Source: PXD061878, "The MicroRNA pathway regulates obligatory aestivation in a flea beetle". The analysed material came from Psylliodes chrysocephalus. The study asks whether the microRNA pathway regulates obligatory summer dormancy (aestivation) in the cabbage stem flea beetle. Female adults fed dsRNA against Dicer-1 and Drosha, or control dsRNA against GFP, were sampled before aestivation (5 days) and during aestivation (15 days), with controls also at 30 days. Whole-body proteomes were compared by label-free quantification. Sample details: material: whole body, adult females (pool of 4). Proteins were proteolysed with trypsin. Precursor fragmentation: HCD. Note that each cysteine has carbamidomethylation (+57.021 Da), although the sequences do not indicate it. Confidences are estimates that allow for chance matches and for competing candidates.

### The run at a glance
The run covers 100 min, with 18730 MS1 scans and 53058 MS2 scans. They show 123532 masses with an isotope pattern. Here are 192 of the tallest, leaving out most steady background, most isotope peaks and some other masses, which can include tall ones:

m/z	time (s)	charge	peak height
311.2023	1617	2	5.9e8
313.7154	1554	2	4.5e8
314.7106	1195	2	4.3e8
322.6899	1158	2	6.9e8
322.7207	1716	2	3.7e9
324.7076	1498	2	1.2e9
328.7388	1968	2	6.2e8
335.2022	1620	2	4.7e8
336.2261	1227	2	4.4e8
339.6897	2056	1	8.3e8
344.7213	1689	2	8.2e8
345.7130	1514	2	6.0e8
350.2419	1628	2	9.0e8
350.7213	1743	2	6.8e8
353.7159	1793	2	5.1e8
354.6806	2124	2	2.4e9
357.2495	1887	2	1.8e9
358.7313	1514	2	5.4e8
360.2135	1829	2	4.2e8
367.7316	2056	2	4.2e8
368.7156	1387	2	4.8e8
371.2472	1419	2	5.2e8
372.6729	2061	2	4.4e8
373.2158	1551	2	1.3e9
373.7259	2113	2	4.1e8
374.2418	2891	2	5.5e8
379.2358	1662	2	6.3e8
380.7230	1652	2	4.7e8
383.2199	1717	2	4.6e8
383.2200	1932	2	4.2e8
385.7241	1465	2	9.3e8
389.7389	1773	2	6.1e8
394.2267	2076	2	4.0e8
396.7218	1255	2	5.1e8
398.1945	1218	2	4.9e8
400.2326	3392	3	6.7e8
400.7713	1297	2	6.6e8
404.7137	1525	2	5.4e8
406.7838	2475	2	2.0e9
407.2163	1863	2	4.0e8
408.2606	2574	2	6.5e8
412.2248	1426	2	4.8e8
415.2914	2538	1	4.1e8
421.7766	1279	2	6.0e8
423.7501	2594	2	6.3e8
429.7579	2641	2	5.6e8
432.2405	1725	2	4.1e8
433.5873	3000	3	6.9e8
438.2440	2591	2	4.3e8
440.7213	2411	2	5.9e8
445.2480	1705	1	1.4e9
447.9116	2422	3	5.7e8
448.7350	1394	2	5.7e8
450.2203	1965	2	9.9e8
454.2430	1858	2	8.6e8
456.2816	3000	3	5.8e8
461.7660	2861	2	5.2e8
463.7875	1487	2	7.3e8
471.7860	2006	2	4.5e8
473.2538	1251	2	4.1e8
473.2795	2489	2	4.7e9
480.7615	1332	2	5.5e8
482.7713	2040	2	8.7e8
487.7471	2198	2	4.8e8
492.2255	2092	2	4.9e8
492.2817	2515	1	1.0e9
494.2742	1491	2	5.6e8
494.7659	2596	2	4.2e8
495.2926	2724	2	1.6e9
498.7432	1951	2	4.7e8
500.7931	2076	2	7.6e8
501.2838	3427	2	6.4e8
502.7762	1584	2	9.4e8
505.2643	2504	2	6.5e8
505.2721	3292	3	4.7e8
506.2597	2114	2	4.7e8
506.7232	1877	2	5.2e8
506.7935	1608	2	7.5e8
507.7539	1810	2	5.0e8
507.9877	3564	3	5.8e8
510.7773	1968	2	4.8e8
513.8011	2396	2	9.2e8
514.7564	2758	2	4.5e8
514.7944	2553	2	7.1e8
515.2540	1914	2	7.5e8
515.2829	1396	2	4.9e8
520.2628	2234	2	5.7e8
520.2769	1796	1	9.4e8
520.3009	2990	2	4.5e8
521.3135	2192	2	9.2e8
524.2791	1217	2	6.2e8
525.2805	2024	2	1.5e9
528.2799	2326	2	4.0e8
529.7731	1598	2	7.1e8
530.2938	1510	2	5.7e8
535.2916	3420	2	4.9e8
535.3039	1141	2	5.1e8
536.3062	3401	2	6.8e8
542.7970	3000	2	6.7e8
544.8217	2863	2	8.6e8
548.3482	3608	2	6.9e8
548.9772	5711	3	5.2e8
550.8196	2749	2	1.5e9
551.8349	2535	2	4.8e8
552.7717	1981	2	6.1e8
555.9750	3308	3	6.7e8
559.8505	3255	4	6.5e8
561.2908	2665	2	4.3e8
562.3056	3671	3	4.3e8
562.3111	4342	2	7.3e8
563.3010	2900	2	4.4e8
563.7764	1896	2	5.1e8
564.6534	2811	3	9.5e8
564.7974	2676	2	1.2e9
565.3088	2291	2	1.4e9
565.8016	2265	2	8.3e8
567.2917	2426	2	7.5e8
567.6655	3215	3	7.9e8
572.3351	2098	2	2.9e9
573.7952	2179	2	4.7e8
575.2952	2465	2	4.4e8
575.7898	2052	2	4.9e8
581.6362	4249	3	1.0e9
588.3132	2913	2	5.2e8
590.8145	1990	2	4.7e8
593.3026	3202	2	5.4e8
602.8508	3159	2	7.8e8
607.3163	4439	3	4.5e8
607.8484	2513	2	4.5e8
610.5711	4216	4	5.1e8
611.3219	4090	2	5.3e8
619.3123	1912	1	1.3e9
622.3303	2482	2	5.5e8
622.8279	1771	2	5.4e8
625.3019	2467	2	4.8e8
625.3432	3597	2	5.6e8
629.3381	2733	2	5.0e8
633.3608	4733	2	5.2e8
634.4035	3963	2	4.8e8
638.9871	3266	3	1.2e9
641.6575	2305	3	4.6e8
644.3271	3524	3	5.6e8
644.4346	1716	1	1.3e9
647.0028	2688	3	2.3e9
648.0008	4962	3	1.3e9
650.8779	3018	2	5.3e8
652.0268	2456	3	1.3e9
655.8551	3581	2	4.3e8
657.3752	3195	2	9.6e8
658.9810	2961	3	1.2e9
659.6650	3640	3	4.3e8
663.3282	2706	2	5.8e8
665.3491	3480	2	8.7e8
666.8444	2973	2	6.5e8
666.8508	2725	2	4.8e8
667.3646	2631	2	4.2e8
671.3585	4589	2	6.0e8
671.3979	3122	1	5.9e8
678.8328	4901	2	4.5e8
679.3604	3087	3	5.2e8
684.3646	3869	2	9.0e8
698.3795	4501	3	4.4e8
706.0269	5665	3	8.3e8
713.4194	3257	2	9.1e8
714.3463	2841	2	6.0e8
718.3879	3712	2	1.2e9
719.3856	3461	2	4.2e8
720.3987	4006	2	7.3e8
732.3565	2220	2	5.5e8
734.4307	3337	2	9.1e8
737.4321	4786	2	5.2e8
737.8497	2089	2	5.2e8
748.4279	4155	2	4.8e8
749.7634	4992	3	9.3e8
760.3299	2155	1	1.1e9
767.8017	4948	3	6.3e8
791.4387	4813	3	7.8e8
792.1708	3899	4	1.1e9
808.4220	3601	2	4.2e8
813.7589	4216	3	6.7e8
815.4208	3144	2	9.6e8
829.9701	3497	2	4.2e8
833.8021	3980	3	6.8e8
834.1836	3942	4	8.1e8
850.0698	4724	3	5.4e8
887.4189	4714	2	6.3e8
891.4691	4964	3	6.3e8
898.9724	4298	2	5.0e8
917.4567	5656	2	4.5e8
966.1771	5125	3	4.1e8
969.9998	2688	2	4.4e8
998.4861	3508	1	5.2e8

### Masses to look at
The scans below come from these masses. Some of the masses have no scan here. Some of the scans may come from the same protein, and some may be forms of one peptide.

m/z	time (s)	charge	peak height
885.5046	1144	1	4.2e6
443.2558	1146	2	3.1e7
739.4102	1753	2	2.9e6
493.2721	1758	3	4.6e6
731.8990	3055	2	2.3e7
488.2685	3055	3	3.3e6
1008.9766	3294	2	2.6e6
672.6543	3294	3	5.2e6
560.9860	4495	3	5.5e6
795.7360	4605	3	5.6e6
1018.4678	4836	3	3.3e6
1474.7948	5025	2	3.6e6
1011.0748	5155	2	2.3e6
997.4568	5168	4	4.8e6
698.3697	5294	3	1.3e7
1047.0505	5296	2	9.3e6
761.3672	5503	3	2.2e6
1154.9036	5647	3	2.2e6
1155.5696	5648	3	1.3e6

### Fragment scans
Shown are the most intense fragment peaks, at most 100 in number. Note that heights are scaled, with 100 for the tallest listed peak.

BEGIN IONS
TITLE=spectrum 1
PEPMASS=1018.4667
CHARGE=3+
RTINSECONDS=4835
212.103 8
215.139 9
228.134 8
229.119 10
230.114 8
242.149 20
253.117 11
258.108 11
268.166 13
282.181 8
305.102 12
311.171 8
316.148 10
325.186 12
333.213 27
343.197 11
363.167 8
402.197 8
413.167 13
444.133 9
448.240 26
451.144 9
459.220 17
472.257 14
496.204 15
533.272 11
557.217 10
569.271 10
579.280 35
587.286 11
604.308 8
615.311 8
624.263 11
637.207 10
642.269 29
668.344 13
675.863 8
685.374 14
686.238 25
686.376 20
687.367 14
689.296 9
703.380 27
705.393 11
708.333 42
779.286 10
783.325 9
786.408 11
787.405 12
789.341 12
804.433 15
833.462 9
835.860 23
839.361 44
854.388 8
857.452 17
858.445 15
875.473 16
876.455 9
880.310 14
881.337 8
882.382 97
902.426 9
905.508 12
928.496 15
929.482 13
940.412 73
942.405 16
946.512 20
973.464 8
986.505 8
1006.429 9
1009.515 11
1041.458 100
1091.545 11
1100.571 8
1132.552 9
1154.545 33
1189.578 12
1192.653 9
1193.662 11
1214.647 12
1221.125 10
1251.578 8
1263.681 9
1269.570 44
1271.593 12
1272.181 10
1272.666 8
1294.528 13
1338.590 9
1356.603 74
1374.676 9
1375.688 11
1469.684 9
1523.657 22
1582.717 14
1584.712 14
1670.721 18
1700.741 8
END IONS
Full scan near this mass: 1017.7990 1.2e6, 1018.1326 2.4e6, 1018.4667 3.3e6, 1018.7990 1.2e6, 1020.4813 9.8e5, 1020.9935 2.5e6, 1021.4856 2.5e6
Possible sequences:
1. GLATFNVTAAGEGYDDLSDLTTMEMDSVK selected as M+2 (prob. 0.99)
From: Cytochrome b5 heme-binding domain-containing protein (PSYICH_LOCUS7240, A0A9P0GAU6)
Ion assignments: 215.139 [int. LT], 229.119 [int. DL], 242.149 [b3], 258.108 [int. AGE], 316.148 [int. DLS], 325.186 [b4-H2O], 333.213 [y3], 343.197 [b4], 363.167 [int. TFN], 448.240 [y4], 451.144 [int. GYDD], 472.257 [b5-H2O], 579.280 [y5], 587.286 [b6-NH3], 604.308 [b6], 685.374 [b7-H2O], 686.376 [b7-H2O M+1], 703.380 [b7], 786.408 [b8-H2O], 787.405 [b8-NH3], 804.433 [b8], 839.361 [y7], 857.452 [b9-H2O], 858.445 [b9-NH3], 928.496 [b10-H2O], 929.482 [b10-NH3], 940.412 [y8], 986.505 [b11-NH3], 1041.458 [y9], 1132.552 [b12], 1154.545 [y10], 1189.578 [b13], 1269.570 [y11], 1338.590 [y12-H2O], 1356.603 [y12], 1469.684 [y13], 1582.717 [b16], 1584.712 [y14]

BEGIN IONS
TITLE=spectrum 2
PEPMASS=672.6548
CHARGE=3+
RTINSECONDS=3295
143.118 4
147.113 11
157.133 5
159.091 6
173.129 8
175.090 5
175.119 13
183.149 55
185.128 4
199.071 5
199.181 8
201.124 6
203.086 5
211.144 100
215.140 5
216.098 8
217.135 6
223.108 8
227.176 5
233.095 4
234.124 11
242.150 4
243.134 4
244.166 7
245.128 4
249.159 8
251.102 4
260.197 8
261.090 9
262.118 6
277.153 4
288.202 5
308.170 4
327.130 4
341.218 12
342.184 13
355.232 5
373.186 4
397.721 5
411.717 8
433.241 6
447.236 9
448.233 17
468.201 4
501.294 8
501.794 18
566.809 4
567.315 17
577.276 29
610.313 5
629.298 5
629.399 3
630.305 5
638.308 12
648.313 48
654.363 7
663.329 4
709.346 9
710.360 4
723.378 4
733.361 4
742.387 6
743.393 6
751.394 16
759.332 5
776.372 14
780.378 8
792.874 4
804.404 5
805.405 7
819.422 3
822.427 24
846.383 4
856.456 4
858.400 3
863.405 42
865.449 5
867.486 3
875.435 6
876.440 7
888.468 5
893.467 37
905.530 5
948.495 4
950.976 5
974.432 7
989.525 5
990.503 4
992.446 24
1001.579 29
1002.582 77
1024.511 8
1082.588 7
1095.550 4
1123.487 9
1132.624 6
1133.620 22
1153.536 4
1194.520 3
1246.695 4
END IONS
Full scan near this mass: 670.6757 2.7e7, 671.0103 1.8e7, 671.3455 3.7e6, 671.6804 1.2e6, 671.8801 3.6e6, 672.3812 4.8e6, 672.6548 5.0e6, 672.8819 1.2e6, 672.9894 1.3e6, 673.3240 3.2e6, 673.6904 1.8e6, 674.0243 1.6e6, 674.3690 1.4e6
Possible sequences:
1. GIHCGLLAAMESQAECLR (prob. 0.99)
From: D-beta-hydroxybutyrate dehydrogenase, mitochondrial (PSYICH_LOCUS14225, A0A9P0GFN1)
Ion assignments: 143.118 [a2], 175.119 [y1], 288.202 [y2], 308.170 [b3], 355.232 [int. GLLA], 411.717 [b8²⁺], 447.236 [b9²⁺], 448.233 [y3], 468.201 [b4], 577.276 [y4], 610.313 [a6], 630.305 [y5-H2O], 638.308 [b6], 648.313 [y5], 751.394 [b7], 776.372 [y6], 822.427 [b8], 846.383 [y7-NH3], 863.405 [y7], 893.467 [b9], 974.432 [y8-H2O], 992.446 [y8], 1024.511 [b10], 1123.487 [y9], 1194.520 [y10]

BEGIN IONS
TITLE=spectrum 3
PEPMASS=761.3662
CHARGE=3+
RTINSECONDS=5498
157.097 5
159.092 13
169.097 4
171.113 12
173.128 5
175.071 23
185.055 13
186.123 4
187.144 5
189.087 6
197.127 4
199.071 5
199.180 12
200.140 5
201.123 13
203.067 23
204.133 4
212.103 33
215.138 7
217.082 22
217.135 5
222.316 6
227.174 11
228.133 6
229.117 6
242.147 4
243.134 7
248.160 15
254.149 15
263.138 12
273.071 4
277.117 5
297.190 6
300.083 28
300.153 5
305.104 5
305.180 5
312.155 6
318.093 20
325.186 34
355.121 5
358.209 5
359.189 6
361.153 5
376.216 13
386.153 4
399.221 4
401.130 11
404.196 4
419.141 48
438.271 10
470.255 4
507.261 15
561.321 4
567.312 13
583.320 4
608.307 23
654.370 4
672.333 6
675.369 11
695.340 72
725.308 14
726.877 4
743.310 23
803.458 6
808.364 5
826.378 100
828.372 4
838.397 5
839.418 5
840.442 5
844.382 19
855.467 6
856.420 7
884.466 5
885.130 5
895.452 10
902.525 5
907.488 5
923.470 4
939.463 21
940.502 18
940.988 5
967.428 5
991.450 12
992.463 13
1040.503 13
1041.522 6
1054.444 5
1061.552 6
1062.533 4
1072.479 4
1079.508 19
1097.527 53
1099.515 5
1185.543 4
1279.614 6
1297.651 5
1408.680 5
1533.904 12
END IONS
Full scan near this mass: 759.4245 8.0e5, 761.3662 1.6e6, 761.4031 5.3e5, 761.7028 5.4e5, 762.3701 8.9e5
Possible sequences:
1. DSDTPNILESLGTIMSTMQTK (prob. 0.99)
From: Uncharacterized protein (PSYICH_LOCUS5921, A0A9P0CRJ8)
Ion assignments: 171.113 [int. LG], 173.128 [int. SL-CO], 175.071 [a2], 185.055 [b2-H2O], 187.144 [int. TI-CO], 189.087 [int. ST], 197.127 [int. TI-H2O], 199.071 [int. DT-H2O], 199.180 [int. IL-CO], 200.140 [int. NI-CO], 201.123 [int. SL], 203.067 [b2], 212.103 [int. PN], 215.138 [int. TI], 217.082 [int. DT], 227.174 [int. IL], 228.133 [int. NI], 243.134 [int. LE], 248.160 [y2], 300.083 [b3-H2O], 318.093 [b3], 325.186 [int. PNI], 358.209 [y3-H2O], 359.189 [y3-NH3], 361.153 [int. TMQ], 376.216 [y3], 401.130 [b4-H2O], 419.141 [b4], 438.271 [int. PNIL], 507.261 [y4], 567.312 [int. PNILE], 608.307 [y5], 695.340 [y6], 725.308 [b7-H2O], 743.310 [b7], 808.364 [y7-H2O], 826.378 [y7], 838.397 [b8-H2O], 923.470 [y17-H2O²⁺], 939.463 [y8], 967.428 [b9-H2O], 1040.503 [y9], 1072.479 [b10], 1079.508 [y10-H2O], 1097.527 [y10], 1297.651 [y12], 1408.680 [y13-H2O]

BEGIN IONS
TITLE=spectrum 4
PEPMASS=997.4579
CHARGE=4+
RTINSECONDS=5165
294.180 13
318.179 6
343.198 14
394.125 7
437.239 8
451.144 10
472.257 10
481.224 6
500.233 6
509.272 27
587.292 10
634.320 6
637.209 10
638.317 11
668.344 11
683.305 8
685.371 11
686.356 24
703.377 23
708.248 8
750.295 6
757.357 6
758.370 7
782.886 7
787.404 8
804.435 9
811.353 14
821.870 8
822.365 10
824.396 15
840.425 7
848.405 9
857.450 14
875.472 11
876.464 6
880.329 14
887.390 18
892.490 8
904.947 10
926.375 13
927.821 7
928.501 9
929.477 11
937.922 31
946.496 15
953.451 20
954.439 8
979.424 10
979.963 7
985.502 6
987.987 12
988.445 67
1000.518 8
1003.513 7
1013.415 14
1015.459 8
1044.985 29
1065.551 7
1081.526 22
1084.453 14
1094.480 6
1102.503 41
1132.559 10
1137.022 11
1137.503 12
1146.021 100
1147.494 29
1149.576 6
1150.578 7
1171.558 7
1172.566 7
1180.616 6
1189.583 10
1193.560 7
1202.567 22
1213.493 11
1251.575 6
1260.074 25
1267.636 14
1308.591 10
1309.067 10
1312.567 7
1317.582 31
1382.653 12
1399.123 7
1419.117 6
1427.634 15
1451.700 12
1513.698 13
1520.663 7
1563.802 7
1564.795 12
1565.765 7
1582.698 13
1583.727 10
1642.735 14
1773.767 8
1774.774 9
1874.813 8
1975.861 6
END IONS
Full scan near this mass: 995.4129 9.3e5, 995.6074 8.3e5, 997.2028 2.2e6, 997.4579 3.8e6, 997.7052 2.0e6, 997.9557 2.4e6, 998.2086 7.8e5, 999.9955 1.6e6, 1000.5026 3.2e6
Possible sequences:
1. GLATFNVTAAGEGYDDLSDLTTMEMDSVKEWESQFK selected as M+1 (prob. 0.99)
From: Cytochrome b5 heme-binding domain-containing protein (PSYICH_LOCUS7240, A0A9P0GAU6)
Ion assignments: 294.180 [y2], 343.198 [b4], 394.125 [int. YDD], 451.144 [int. GYDD], 472.257 [b5-H2O], 509.272 [y4], 587.292 [b6-NH3], 634.320 [y10²⁺], 638.317 [y5], 685.371 [b7-H2O], 686.356 [b7-NH3], 703.377 [b7], 757.357 [y12²⁺], 787.404 [b8-NH3], 804.435 [b8], 821.870 [y13²⁺], 822.365 [y13²⁺ M+1], 824.396 [y6], 857.450 [b9-H2O], 875.472 [b9], 887.390 [y14²⁺], 928.501 [b10-H2O], 929.477 [b10-NH3], 937.922 [y15²⁺], 946.496 [b10], 953.451 [y7], 979.424 [y16-H2O²⁺], 985.502 [b11-H2O], 988.445 [y16²⁺], 1003.513 [b11], 1044.985 [y17²⁺], 1081.526 [y8], 1102.503 [y18²⁺], 1132.559 [b12], 1137.022 [y19-H2O²⁺], 1137.503 [y19-NH3²⁺], 1146.021 [y19²⁺], 1171.558 [b13-H2O], 1172.566 [b13-NH3], 1180.616 [y9], 1189.583 [b13], 1193.560 [y20-H2O²⁺], 1202.567 [y20²⁺], 1251.575 [y21-NH3²⁺], 1260.074 [y21²⁺], 1267.636 [y10], 1308.591 [y22-H2O²⁺], 1309.067 [y22-NH3²⁺], 1317.582 [y22²⁺], 1382.653 [y11], 1399.123 [y23²⁺], 1419.117 [y24-NH3²⁺], 1427.634 [y24²⁺], 1513.698 [y12], 1520.663 [y26²⁺], 1582.698 [b16], 1642.735 [y13], 1773.767 [y14], 1774.774 [y14 M+1], 1874.813 [y15], 1975.861 [y16]

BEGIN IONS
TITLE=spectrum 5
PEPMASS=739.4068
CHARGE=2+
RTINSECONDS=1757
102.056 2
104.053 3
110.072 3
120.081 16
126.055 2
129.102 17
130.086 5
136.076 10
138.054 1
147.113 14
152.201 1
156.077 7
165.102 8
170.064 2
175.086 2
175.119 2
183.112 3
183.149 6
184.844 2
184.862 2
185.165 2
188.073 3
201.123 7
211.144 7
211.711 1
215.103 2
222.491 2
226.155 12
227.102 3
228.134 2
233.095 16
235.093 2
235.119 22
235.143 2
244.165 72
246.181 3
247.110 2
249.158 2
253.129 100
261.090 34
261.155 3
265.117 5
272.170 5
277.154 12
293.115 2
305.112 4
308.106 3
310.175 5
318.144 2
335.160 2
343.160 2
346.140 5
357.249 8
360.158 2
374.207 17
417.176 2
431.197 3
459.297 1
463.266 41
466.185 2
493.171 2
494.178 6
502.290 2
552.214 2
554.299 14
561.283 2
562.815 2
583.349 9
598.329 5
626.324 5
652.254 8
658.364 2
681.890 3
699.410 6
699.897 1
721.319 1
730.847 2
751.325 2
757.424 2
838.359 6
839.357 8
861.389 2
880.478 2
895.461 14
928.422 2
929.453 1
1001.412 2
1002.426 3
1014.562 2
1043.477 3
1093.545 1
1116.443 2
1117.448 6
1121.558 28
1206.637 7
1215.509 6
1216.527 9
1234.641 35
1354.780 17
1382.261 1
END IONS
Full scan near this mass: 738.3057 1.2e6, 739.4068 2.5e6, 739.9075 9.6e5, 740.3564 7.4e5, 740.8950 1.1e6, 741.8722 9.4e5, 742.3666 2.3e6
Possible sequences:
1. DVQVRPAEPELPK (prob. 0.99)
From: Cytochrome b5 heme-binding domain-containing protein (PSYICH_LOCUS7240, A0A9P0GAU6)
Ion assignments: 102.056 [E immonium], 129.102 [y1-H2O], 130.086 [y1-NH3], 147.113 [y1], 215.103 [b2], 226.155 [y2-H2O], 244.165 [y2], 343.160 [b3], 357.249 [y3], 561.283 [b10²⁺], 583.349 [y5], 598.329 [b5], 681.890 [y12²⁺], 880.478 [y8], 895.461 [b8], 1121.558 [b10], 1234.641 [b11]
Probable co-eluting peptide: MEVDYSVTCDEK/2 at m/z 738.30, with 261.090 [b2], 360.158 [b3], 751.325 [y6], 838.359 [y7], 1116.443 [y9]

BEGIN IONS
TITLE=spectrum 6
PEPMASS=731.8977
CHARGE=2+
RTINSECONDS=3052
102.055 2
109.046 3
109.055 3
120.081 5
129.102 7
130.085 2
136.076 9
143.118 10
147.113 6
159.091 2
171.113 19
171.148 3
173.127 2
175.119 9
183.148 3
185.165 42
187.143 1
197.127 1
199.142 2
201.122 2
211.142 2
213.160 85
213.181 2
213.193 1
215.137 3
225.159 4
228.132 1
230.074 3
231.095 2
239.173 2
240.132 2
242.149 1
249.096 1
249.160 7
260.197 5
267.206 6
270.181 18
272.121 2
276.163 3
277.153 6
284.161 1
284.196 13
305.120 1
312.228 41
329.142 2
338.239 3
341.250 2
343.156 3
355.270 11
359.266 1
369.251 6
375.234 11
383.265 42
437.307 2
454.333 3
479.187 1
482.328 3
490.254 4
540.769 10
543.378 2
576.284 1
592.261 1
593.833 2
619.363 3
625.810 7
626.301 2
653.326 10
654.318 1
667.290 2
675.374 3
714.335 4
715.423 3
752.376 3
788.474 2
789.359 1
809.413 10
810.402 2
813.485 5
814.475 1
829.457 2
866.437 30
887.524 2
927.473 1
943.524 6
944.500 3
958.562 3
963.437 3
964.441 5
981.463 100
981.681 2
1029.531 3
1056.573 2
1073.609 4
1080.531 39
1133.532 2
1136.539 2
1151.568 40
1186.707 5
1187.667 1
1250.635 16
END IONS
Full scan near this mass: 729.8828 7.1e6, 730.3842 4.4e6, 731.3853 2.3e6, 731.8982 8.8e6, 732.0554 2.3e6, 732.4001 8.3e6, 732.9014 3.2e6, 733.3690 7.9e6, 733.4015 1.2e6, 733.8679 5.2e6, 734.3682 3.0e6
Possible sequences:
1. VLVAVN(deam)GGVYDVTR (prob. 0.99)
From: Cytochrome b5 heme-binding domain-containing protein (PSYICH_LOCUS7240, A0A9P0GAU6)
Ion assignments: 136.076 [Y immonium], 143.118 [int. VA-CO], 171.113 [int. VA], 173.127 [int. VT-CO], 175.119 [y1], 185.165 [a2], 201.122 [int. VT], 213.160 [b2], 270.181 [int. VAV], 272.121 [int. VN(deam)G], 276.163 [y2], 284.196 [int. LVA], 312.228 [b3], 355.270 [a4], 375.234 [y3], 383.265 [b4], 482.328 [b5], 540.769 [y10²⁺], 576.284 [y11²⁺], 653.326 [y5], 809.413 [y7], 866.437 [y8], 964.441 [y9-NH3], 981.463 [y9], 1080.531 [y10], 1151.568 [y11], 1250.635 [y12]

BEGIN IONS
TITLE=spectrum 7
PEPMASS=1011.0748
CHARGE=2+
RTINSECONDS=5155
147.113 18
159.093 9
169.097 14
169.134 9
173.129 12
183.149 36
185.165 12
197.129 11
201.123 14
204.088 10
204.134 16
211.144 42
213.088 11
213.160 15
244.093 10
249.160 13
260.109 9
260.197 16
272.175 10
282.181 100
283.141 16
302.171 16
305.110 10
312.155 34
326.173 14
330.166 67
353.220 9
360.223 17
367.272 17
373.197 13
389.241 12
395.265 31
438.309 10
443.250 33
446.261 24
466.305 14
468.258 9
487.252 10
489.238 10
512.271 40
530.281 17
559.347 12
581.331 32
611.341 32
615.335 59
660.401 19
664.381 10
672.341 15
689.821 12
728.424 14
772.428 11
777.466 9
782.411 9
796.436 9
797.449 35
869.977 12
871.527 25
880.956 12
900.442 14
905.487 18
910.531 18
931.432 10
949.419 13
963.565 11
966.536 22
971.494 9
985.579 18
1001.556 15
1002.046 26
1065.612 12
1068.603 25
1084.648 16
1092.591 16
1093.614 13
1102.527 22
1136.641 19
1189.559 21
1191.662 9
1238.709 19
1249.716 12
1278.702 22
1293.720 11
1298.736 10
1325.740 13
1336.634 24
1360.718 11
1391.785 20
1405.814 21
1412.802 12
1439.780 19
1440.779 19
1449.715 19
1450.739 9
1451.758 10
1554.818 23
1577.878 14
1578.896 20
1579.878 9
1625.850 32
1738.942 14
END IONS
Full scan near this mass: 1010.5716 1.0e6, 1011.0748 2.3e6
Possible sequences:
1. IVAPDLYIAVGISGAIQHLA (prob. 0.90)
From: Electron transfer flavoprotein subunit alpha (PSYICH_LOCUS4205, A0A9P0CMN7)
Ion assignments: 185.165 [a2], 213.160 [b2], 468.258 [y4], 581.331 [y5], 772.428 [b7], 796.436 [y8], 966.536 [y10], 1065.612 [y11], 1136.641 [y12], 1249.716 [y13], 1412.802 [y14]

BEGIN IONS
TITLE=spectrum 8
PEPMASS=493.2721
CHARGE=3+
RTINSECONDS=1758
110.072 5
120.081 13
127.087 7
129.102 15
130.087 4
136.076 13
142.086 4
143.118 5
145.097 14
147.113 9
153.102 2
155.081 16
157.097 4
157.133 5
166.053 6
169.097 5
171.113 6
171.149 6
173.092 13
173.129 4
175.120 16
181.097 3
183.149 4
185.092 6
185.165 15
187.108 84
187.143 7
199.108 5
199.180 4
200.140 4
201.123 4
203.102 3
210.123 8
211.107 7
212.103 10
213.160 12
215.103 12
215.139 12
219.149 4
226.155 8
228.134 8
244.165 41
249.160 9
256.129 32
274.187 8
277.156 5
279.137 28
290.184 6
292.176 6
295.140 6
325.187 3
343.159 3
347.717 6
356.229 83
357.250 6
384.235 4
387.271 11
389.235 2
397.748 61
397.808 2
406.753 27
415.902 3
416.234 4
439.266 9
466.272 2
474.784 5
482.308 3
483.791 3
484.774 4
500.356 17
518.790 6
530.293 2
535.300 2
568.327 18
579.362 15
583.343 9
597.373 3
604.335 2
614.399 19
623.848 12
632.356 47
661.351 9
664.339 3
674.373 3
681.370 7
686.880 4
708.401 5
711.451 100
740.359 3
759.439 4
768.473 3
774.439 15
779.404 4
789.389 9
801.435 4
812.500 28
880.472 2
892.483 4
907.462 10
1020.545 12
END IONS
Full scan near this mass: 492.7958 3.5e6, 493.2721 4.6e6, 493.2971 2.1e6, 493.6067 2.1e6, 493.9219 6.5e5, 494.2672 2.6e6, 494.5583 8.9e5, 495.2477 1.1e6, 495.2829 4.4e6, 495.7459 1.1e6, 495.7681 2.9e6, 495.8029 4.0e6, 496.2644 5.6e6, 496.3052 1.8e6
The same neutral mass as scan 5, at another charge and at about the same time. Recurring here: scan 5's b2, b3, y1, y2, y3, y5 and y8.
Possible sequences:
1. DVQVRPAEPELPK (prob. 0.99)
From: Cytochrome b5 heme-binding domain-containing protein (PSYICH_LOCUS7240, A0A9P0GAU6)
Ion assignments: 129.102 [y1-H2O], 130.087 [y1-NH3], 147.113 [y1], 187.108 [a2], 215.103 [b2], 226.155 [y2-H2O], 244.165 [y2], 292.176 [y5²⁺], 343.159 [b3], 357.250 [y3], 384.235 [int. QVR], 518.790 [y9²⁺], 568.327 [y10²⁺], 583.343 [y5], 623.848 [y11-NH3²⁺], 632.356 [y11²⁺], 880.472 [y8]

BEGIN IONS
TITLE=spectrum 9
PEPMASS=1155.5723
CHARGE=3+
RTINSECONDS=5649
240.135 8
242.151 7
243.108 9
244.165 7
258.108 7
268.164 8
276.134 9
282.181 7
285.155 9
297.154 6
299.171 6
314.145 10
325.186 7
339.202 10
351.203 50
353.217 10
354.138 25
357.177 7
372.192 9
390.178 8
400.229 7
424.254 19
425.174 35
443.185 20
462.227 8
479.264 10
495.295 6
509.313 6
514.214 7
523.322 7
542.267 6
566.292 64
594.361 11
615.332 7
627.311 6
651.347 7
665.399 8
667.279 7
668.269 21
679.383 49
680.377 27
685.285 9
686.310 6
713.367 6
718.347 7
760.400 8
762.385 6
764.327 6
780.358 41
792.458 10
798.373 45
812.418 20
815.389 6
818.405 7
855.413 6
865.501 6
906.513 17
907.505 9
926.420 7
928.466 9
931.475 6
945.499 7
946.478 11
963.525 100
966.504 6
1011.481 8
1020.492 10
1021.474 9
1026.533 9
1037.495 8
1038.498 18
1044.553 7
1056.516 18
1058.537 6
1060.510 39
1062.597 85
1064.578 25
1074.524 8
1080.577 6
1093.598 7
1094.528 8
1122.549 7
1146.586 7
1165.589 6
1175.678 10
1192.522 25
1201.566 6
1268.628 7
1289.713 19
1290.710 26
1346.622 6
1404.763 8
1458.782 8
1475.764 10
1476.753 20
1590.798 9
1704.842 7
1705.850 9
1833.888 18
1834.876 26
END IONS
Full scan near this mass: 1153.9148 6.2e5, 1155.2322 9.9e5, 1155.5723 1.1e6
Possible sequences:
1. EQNAQNIGSIFQNALENDGENIVGNILSQFGK selected as M+3 (prob. 0.80)
2. EQNAQNIGSIFQN(deam)ALENDGENIVGNILSQFGK selected as M+2 (prob. 0.05)
3. EQNAQNIGSIFQNALENDGEN(deam)IVGNILSQFGK selected as M+2 (prob. 0.05)
A deamidated peptide is hard to tell from a heavier isotope of the unmodified one.
From: Uncharacterized protein (PSYICH_LOCUS5921, A0A9P0CRJ8)
Ion assignments (best match): 240.135 [y4²⁺], 243.108 [int. QN], 258.108 [b2], 276.134 [int. FQ], 285.155 [int. NIG], 299.171 [int. NAL], 314.145 [int. QNA], 351.203 [y3], 354.138 [b3-H2O], 357.177 [int. LEN], 390.178 [int. FQN], 425.174 [b4-H2O], 443.185 [b4], 462.227 [y4-NH3], 479.264 [y4], 566.292 [y5], 667.279 [b6-H2O], 668.269 [b6-NH3], 679.383 [y6], 685.285 [b6], 780.358 [b7-H2O], 792.458 [y7], 798.373 [b7], 855.413 [b8], 906.513 [y8], 945.499 [y9-H2O], 963.525 [y9], 1037.495 [b10-H2O], 1038.498 [b10-NH3], 1062.597 [y10], 1175.678 [y11], 1289.713 [y12], 1290.710 [y12 M+1], 1458.782 [y14-NH3], 1475.764 [y14], 1590.798 [y15], 1704.842 [y16], 1705.850 [y16 M+1], 1833.888 [y17], 1834.876 [y17 M+1]

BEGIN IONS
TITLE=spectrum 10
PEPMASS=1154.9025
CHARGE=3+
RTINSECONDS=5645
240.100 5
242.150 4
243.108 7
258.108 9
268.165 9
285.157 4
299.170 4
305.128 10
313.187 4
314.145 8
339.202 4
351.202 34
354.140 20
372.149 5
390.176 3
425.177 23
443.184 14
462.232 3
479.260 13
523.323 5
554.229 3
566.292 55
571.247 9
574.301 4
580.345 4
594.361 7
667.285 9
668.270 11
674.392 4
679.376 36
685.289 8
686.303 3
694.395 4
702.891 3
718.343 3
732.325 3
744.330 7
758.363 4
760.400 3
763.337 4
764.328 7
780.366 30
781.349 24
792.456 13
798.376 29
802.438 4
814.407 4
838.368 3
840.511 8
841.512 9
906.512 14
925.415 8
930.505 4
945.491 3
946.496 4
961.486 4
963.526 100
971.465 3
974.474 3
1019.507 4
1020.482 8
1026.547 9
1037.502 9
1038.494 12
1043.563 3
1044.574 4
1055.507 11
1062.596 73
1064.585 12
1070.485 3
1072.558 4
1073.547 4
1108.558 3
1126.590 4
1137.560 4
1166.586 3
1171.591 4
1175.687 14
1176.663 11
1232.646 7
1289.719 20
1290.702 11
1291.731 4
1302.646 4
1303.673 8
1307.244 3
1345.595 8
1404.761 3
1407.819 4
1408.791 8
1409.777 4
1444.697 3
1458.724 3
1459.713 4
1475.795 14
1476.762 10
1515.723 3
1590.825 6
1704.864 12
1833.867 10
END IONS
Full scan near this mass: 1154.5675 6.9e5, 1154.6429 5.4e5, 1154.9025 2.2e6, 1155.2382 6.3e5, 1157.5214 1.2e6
Possible sequences:
1. EQNAQNIGSIFQNALENDGENIVGNILSQFGK selected as M+1 (prob. 0.98)
From: Uncharacterized protein (PSYICH_LOCUS5921, A0A9P0CRJ8)
Ion assignments: 240.100 [b2-H2O], 243.108 [int. QN], 258.108 [b2], 285.157 [int. NIG], 299.170 [int. NAL], 314.145 [int. QNA], 351.202 [y3], 354.140 [b3-H2O], 372.149 [b3], 390.176 [int. FQN], 425.177 [b4-H2O], 443.184 [b4], 462.232 [y4-NH3], 479.260 [y4], 554.229 [b5-NH3], 566.292 [y5], 571.247 [b5], 667.285 [b6-H2O], 668.270 [b6-NH3], 679.376 [y6], 685.289 [b6], 780.366 [b7-H2O], 781.349 [b7-NH3], 792.456 [y7], 798.376 [b7], 838.368 [b8-NH3], 906.512 [y8], 925.415 [b9-NH3], 946.496 [y9-NH3], 963.526 [y9], 1037.502 [b10-H2O], 1038.494 [b10-NH3], 1044.574 [y10-H2O], 1055.507 [b10], 1062.596 [y10], 1175.687 [y11], 1289.719 [y12], 1444.697 [b13], 1475.795 [y14], 1515.723 [b14], 1590.825 [y15], 1704.864 [y16], 1833.867 [y17]

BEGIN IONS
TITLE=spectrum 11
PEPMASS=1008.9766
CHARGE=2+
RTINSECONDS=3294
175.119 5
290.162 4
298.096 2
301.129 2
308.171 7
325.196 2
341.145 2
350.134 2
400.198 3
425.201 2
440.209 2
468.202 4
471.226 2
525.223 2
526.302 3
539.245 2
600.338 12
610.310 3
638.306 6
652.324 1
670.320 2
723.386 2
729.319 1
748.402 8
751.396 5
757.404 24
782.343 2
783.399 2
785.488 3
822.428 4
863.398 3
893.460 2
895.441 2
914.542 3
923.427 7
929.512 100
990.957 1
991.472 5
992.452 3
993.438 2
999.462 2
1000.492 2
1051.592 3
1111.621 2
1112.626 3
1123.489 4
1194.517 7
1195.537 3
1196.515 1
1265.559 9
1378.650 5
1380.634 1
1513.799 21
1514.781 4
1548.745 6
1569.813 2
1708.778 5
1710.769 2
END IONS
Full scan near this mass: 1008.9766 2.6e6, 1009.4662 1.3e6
Possible sequences:
1. GIHCGLLAAMESQAECLR selected as M+1 (prob. 0.99)
From: D-beta-hydroxybutyrate dehydrogenase, mitochondrial (PSYICH_LOCUS14225, A0A9P0GFN1)
Ion assignments: 175.119 [y1], 290.162 [b3-H2O], 308.171 [b3], 440.209 [a4], 468.202 [b4], 525.223 [b5], 610.310 [a6], 638.306 [b6], 751.396 [b7], 822.428 [b8], 863.398 [y7], 893.460 [b9], 923.427 [y16²⁺], 992.452 [y8], 999.462 [precursor-H2O²⁺], 1123.489 [y9], 1194.517 [y10], 1265.559 [y11], 1378.650 [y12], 1548.745 [y14], 1708.778 [y15]

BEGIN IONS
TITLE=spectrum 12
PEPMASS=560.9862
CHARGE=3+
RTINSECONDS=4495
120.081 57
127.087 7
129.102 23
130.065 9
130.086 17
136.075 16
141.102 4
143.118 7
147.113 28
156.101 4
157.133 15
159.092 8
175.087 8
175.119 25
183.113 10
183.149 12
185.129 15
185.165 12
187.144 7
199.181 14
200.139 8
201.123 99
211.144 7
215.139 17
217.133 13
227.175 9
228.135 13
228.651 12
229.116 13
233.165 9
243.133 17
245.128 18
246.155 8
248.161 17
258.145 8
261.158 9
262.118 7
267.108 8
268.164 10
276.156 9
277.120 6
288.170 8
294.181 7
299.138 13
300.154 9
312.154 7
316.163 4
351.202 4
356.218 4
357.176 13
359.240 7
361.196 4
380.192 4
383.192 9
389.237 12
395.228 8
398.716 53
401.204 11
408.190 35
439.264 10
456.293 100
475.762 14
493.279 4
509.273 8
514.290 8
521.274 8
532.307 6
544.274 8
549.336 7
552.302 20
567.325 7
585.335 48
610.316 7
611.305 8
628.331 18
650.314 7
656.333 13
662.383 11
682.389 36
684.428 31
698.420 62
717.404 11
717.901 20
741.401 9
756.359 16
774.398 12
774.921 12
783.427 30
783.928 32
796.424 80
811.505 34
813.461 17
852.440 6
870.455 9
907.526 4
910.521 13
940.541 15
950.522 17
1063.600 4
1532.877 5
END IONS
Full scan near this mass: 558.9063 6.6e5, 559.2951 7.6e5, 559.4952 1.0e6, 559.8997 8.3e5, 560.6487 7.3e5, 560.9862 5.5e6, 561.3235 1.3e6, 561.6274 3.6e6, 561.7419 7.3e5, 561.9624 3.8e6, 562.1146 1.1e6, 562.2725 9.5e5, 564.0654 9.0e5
Possible sequences:
1. LADTINLEIIEPLAR (prob. 0.90)
From: Uncharacterized protein (PSYICH_LOCUS5921, A0A9P0CRJ8)
Ion assignments: 157.133 [a2], 175.119 [y1], 185.129 [b2], 228.651 [y4²⁺], 246.155 [y2], 300.154 [b3], 356.218 [int. LEI], 357.176 [int. NLE], 359.240 [y3], 383.192 [b4-H2O], 401.204 [b4], 439.264 [y4-NH3], 456.293 [y4], 514.290 [b5], 567.325 [y5-H2O], 585.335 [y5], 610.316 [b6-H2O], 611.305 [b6-NH3], 628.331 [b6], 698.420 [y6], 811.505 [y7], 852.440 [b8-H2O], 870.455 [b8], 940.541 [y8]
Probable co-eluting peptide: GPLFEETLPFYIEK/3 at m/z 561.63, with 147.113 [y1], 268.164 [b3], 276.156 [y2], 389.237 [y3], 544.274 [b5], 552.302 [y4], 796.424 [y6]

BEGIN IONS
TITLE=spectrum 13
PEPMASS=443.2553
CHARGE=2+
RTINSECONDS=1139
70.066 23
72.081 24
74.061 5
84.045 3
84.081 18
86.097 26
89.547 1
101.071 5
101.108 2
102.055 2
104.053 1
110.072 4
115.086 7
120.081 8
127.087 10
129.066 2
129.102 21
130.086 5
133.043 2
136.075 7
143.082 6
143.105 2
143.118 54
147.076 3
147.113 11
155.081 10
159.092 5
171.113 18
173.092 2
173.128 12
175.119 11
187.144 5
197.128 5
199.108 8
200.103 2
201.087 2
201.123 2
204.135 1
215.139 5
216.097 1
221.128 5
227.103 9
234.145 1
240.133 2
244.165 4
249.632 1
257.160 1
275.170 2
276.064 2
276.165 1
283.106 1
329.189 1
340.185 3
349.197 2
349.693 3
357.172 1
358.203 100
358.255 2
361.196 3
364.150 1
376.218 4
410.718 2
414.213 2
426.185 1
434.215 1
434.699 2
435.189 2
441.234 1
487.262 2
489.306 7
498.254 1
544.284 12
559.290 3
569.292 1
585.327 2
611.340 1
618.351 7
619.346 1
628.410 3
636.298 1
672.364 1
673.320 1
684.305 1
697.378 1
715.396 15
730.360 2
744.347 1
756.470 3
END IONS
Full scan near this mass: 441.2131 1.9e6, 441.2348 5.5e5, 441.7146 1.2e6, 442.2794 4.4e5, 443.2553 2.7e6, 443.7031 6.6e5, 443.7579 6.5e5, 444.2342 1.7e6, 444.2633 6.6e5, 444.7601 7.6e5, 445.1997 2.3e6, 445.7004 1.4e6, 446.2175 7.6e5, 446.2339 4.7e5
Possible sequences:
1. AVPELTQK (prob. 0.99)
From: Electron transfer flavoprotein subunit alpha (PSYICH_LOCUS4205, A0A9P0CMN7)
Ion assignments: 70.066 [P immonium], 72.081 [V immonium], 74.061 [T immonium], 84.045 [E-H2O immonium], 84.081 [K-NH3 immonium], 86.097 [L/I immonium], 101.071 [Q immonium], 101.108 [K immonium], 102.055 [E immonium], 129.102 [y1-H2O], 130.086 [y1-NH3], 143.118 [a2], 147.113 [y1], 171.113 [b2], 187.144 [int. LT-CO], 197.128 [int. VP], 199.108 [int. PE-CO], 215.139 [int. LT], 227.103 [int. PE], 257.160 [y2-H2O], 275.170 [y2], 340.185 [int. PEL], 349.197 [y6-H2O²⁺], 349.693 [y6-NH3²⁺], 358.203 [y6²⁺], 376.218 [y3], 441.234 [int. PELT], 489.306 [y4], 569.292 [int. PELTQ], 611.340 [b6], 618.351 [y5], 715.396 [y6]

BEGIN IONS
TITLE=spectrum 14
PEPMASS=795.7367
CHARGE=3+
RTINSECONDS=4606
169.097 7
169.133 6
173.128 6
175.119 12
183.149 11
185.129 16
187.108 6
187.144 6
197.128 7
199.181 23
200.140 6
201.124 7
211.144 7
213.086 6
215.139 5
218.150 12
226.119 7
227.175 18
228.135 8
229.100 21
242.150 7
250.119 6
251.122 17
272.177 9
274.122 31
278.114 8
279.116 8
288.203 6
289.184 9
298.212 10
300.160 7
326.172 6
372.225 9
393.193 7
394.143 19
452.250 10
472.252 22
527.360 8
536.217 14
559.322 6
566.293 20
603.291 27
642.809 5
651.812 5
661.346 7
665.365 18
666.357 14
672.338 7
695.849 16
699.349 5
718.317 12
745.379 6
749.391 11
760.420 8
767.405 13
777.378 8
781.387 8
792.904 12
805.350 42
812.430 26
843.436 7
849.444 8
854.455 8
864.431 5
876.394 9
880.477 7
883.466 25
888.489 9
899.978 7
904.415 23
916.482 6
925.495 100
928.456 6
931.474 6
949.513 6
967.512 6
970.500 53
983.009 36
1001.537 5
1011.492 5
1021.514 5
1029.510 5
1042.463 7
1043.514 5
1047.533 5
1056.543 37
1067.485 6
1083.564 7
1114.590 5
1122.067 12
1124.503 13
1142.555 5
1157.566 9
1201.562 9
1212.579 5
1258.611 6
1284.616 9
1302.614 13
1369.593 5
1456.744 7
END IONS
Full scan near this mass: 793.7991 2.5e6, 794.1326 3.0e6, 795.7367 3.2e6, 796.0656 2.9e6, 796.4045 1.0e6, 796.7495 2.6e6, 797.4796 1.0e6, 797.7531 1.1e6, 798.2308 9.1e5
Possible sequences:
1. AAMFDPSRPVETISAFVNYAAK (prob. 0.99)
From: Uncharacterized protein (PSYICH_LOCUS5921, A0A9P0CRJ8)
Ion assignments: 169.133 [int. PV-CO], 187.144 [int. TI-CO], 197.128 [int. PV], 200.140 [y2-H2O], 201.124 [y2-NH3], 213.086 [int. DP], 215.139 [int. TI], 218.150 [y2], 250.119 [int. NY-CO], 251.122 [int. MF-CO], 274.122 [b3], 278.114 [int. NY], 279.116 [int. MF], 289.184 [y3], 326.172 [int. PVE], 394.143 [int. MFD], 452.250 [y4], 536.217 [b5], 566.293 [y5], 642.809 [b12-H2O²⁺], 651.812 [b12²⁺], 665.365 [y6], 666.357 [int. PSRPVE], 699.349 [b13-H2O²⁺], 812.430 [y7], 876.394 [b8], 883.466 [y8], 916.482 [y17-H2O²⁺], 925.495 [y17²⁺], 970.500 [y9], 983.009 [y18²⁺], 1047.533 [y19-H2O²⁺], 1056.543 [y19²⁺], 1122.067 [y20²⁺], 1201.562 [b11], 1284.616 [b12-H2O], 1302.614 [b12]

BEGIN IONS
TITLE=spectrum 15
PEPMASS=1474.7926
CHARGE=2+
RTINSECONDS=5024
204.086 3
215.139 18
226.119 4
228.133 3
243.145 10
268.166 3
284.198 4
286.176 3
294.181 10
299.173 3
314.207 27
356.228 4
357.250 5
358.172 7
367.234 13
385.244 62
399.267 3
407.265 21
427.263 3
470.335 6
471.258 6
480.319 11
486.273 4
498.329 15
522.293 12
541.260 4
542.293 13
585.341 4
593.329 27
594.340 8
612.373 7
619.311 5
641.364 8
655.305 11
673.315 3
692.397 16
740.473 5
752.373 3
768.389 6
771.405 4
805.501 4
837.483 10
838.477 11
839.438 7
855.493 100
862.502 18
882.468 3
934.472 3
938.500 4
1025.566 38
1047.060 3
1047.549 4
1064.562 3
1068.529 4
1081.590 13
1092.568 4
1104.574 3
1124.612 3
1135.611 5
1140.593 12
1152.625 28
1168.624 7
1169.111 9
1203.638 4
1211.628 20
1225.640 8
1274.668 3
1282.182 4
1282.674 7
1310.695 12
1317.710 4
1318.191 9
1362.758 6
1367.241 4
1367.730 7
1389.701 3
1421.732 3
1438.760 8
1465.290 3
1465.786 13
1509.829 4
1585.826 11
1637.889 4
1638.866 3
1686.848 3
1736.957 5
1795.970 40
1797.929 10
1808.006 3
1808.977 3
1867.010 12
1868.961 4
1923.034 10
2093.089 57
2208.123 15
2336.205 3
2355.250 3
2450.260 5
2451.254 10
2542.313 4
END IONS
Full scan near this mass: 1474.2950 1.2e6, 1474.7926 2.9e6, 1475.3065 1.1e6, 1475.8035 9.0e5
Possible sequences:
1. TIVAINKDPEAPIFQVADYGLVADLFK selected as M+1 (prob. 0.99)
From: Electron transfer flavoprotein subunit alpha (PSYICH_LOCUS4205, A0A9P0CMN7)
Ion assignments: 215.139 [b2], 228.133 [int. IN], 243.145 [int. NK], 284.198 [int. IVA], 294.181 [y2], 299.173 [int. AIN], 314.207 [b3], 356.228 [int. INK], 357.250 [a4], 358.172 [int. NKD], 367.234 [b4-H2O], 385.244 [b4], 407.265 [y3], 427.263 [int. AINK], 470.335 [a5], 471.258 [int. INKD], 480.319 [b5-H2O], 486.273 [int. PIFQ], 498.329 [b5], 522.293 [y4], 585.341 [int. PIFQV], 593.329 [y5], 612.373 [b6], 692.397 [y6], 740.473 [b7], 837.483 [b8-H2O], 855.493 [b8], 862.502 [y8], 1025.566 [y9], 1047.060 [y19²⁺], 1064.562 [b10-NH3], 1081.590 [b10], 1104.574 [y20²⁺], 1140.593 [y10], 1152.625 [b11], 1211.628 [y11], 1225.640 [y22²⁺], 1282.182 [y23²⁺], 1282.674 [y23²⁺ M+1], 1310.695 [y12], 1362.758 [b13], 1367.241 [y25²⁺], 1421.732 [y13-NH3], 1438.760 [y13], 1465.290 [precursor-H2O²⁺], 1465.786 [precursor-NH3²⁺], 1509.829 [b14], 1585.826 [y14], 1637.889 [b15], 1736.957 [b16], 1795.970 [y16], 1808.006 [b17], 1867.010 [y17], 1923.034 [b18], 2093.089 [y19], 2208.123 [y20], 2336.205 [y21], 2355.250 [b22], 2450.260 [y22], 2451.254 [y22 M+1]

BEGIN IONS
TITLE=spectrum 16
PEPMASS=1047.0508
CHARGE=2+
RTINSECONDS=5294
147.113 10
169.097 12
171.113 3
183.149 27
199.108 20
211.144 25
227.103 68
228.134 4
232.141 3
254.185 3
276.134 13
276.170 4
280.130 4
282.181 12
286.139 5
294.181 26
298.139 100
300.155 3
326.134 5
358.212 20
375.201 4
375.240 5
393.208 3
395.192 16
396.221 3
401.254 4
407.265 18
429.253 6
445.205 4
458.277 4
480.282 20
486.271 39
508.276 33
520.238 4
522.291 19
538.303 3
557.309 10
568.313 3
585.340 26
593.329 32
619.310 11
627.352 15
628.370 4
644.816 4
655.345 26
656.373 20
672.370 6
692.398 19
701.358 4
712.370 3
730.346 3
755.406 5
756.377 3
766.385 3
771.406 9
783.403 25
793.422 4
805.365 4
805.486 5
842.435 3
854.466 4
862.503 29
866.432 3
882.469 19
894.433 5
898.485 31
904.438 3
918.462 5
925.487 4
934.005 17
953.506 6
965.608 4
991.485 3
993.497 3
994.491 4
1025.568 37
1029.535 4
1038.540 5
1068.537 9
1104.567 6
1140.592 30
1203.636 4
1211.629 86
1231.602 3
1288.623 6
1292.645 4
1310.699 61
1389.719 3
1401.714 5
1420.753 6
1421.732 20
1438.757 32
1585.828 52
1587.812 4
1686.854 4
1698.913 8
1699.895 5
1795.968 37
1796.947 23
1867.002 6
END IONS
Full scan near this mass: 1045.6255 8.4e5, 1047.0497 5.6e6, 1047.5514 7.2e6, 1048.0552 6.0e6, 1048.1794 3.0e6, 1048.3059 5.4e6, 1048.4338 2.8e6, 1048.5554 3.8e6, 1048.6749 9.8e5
Possible sequences:
1. PEAPIFQVADYGLVADLFK (prob. 0.99)
From: Electron transfer flavoprotein subunit alpha (PSYICH_LOCUS4205, A0A9P0CMN7)
Ion assignments: 147.113 [y1], 169.097 [int. AP], 171.113 [int. VA], 183.149 [int. PI-CO], 199.108 [a2], 211.144 [int. PI], 227.103 [b2], 228.134 [int. QV], 276.134 [int. FQ], 276.170 [y2-H2O], 280.130 [b3-H2O], 282.181 [int. API], 286.139 [int. VAD], 294.181 [y2], 298.139 [b3], 300.155 [int. ADL], 358.212 [int. PIF], 375.201 [int. FQV], 395.192 [b4], 407.265 [y3], 429.253 [int. APIF], 480.282 [a5], 486.271 [int. PIFQ], 508.276 [b5], 522.291 [y4], 585.340 [int. PIFQV], 593.329 [y5], 627.352 [a6], 655.345 [b6], 656.373 [int. PIFQVA], 692.398 [y6], 755.406 [a7], 783.403 [b7], 793.422 [y14²⁺], 805.486 [y7], 862.503 [y8], 882.469 [b8], 898.485 [y16²⁺], 925.487 [y17-NH3²⁺], 934.005 [y17²⁺], 953.506 [b9], 1025.568 [y9], 1038.540 [precursor-NH3²⁺], 1068.537 [b10], 1140.592 [y10], 1211.629 [y11], 1231.602 [b11], 1288.623 [b12], 1310.699 [y12], 1401.714 [b13], 1420.753 [y13-H2O], 1421.732 [y13-NH3], 1438.757 [y13], 1585.828 [y14], 1698.913 [y15], 1795.968 [y16], 1867.002 [y17]

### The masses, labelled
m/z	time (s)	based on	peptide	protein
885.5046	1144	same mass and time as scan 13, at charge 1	AVPELTQK	Electron transfer flavoprotein subunit alpha (A0A9P0CMN7)
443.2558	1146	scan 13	AVPELTQK	Electron transfer flavoprotein subunit alpha (A0A9P0CMN7)
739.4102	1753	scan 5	DVQVRPAEPELPK	Cytochrome b5 heme-binding domain-containing protein (A0A9P0GAU6)
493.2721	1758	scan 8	DVQVRPAEPELPK	Cytochrome b5 heme-binding domain-containing protein (A0A9P0GAU6)
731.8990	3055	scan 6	VLVAVN(deam)GGVYDVTR	Cytochrome b5 heme-binding domain-containing protein (A0A9P0GAU6)
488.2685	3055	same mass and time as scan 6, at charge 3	VLVAVN(deam)GGVYDVTR	Cytochrome b5 heme-binding domain-containing protein (A0A9P0GAU6)
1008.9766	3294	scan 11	GIHCGLLAAMESQAECLR selected as M+1	D-beta-hydroxybutyrate dehydrogenase, mitochondrial (A0A9P0GFN1)
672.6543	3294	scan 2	GIHCGLLAAMESQAECLR	D-beta-hydroxybutyrate dehydrogenase, mitochondrial (A0A9P0GFN1)
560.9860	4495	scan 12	LADTINLEIIEPLAR	Uncharacterized protein (A0A9P0CRJ8)
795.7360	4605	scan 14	AAMFDPSRPVETISAFVNYAAK	Uncharacterized protein (A0A9P0CRJ8)
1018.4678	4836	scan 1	GLATFNVTAAGEGYDDLSDLTTMEMDSVK selected as M+2	Cytochrome b5 heme-binding domain-containing protein (A0A9P0GAU6)
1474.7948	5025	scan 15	TIVAINKDPEAPIFQVADYGLVADLFK selected as M+1	Electron transfer flavoprotein subunit alpha (A0A9P0CMN7)
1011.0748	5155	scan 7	IVAPDLYIAVGISGAIQHLA	Electron transfer flavoprotein subunit alpha (A0A9P0CMN7)
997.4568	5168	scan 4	GLATFNVTAAGEGYDDLSDLTTMEMDSVKEWESQFK selected as M+1	Cytochrome b5 heme-binding domain-containing protein (A0A9P0GAU6)
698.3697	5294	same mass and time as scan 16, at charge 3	PEAPIFQVADYGLVADLFK	Electron transfer flavoprotein subunit alpha (A0A9P0CMN7)
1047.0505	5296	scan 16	PEAPIFQVADYGLVADLFK	Electron transfer flavoprotein subunit alpha (A0A9P0CMN7)
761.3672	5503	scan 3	DSDTPNILESLGTIMSTMQTK	Uncharacterized protein (A0A9P0CRJ8)
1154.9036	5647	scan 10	EQNAQNIGSIFQNALENDGENIVGNILSQFGK selected as M+1	Uncharacterized protein (A0A9P0CRJ8)
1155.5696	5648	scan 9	EQNAQNIGSIFQNALENDGENIVGNILSQFGK selected as M+3 (uncertain)	Uncharacterized protein (A0A9P0CRJ8)

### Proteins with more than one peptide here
- Scans 1, 4, 5, 6 and 8: 4 peptides of Cytochrome b5 heme-binding domain-containing protein (PSYICH_LOCUS7240, A0A9P0GAU6). These scans cover residues 53-65, 88-101 and 123-158 of its 202 residues.
- Scans 3, 9, 10, 12 and 14: 4 peptides of Uncharacterized protein (PSYICH_LOCUS5921, A0A9P0CRJ8). These scans cover residues 57-88, 109-129, 484-505 and 551-565 of its 665 residues.
- Scans 7, 13, 15 and 16: 4 peptides of Electron transfer flavoprotein subunit alpha (PSYICH_LOCUS4205, A0A9P0CMN7). These scans cover residues 267-286 and 293-327 of its 328 residues.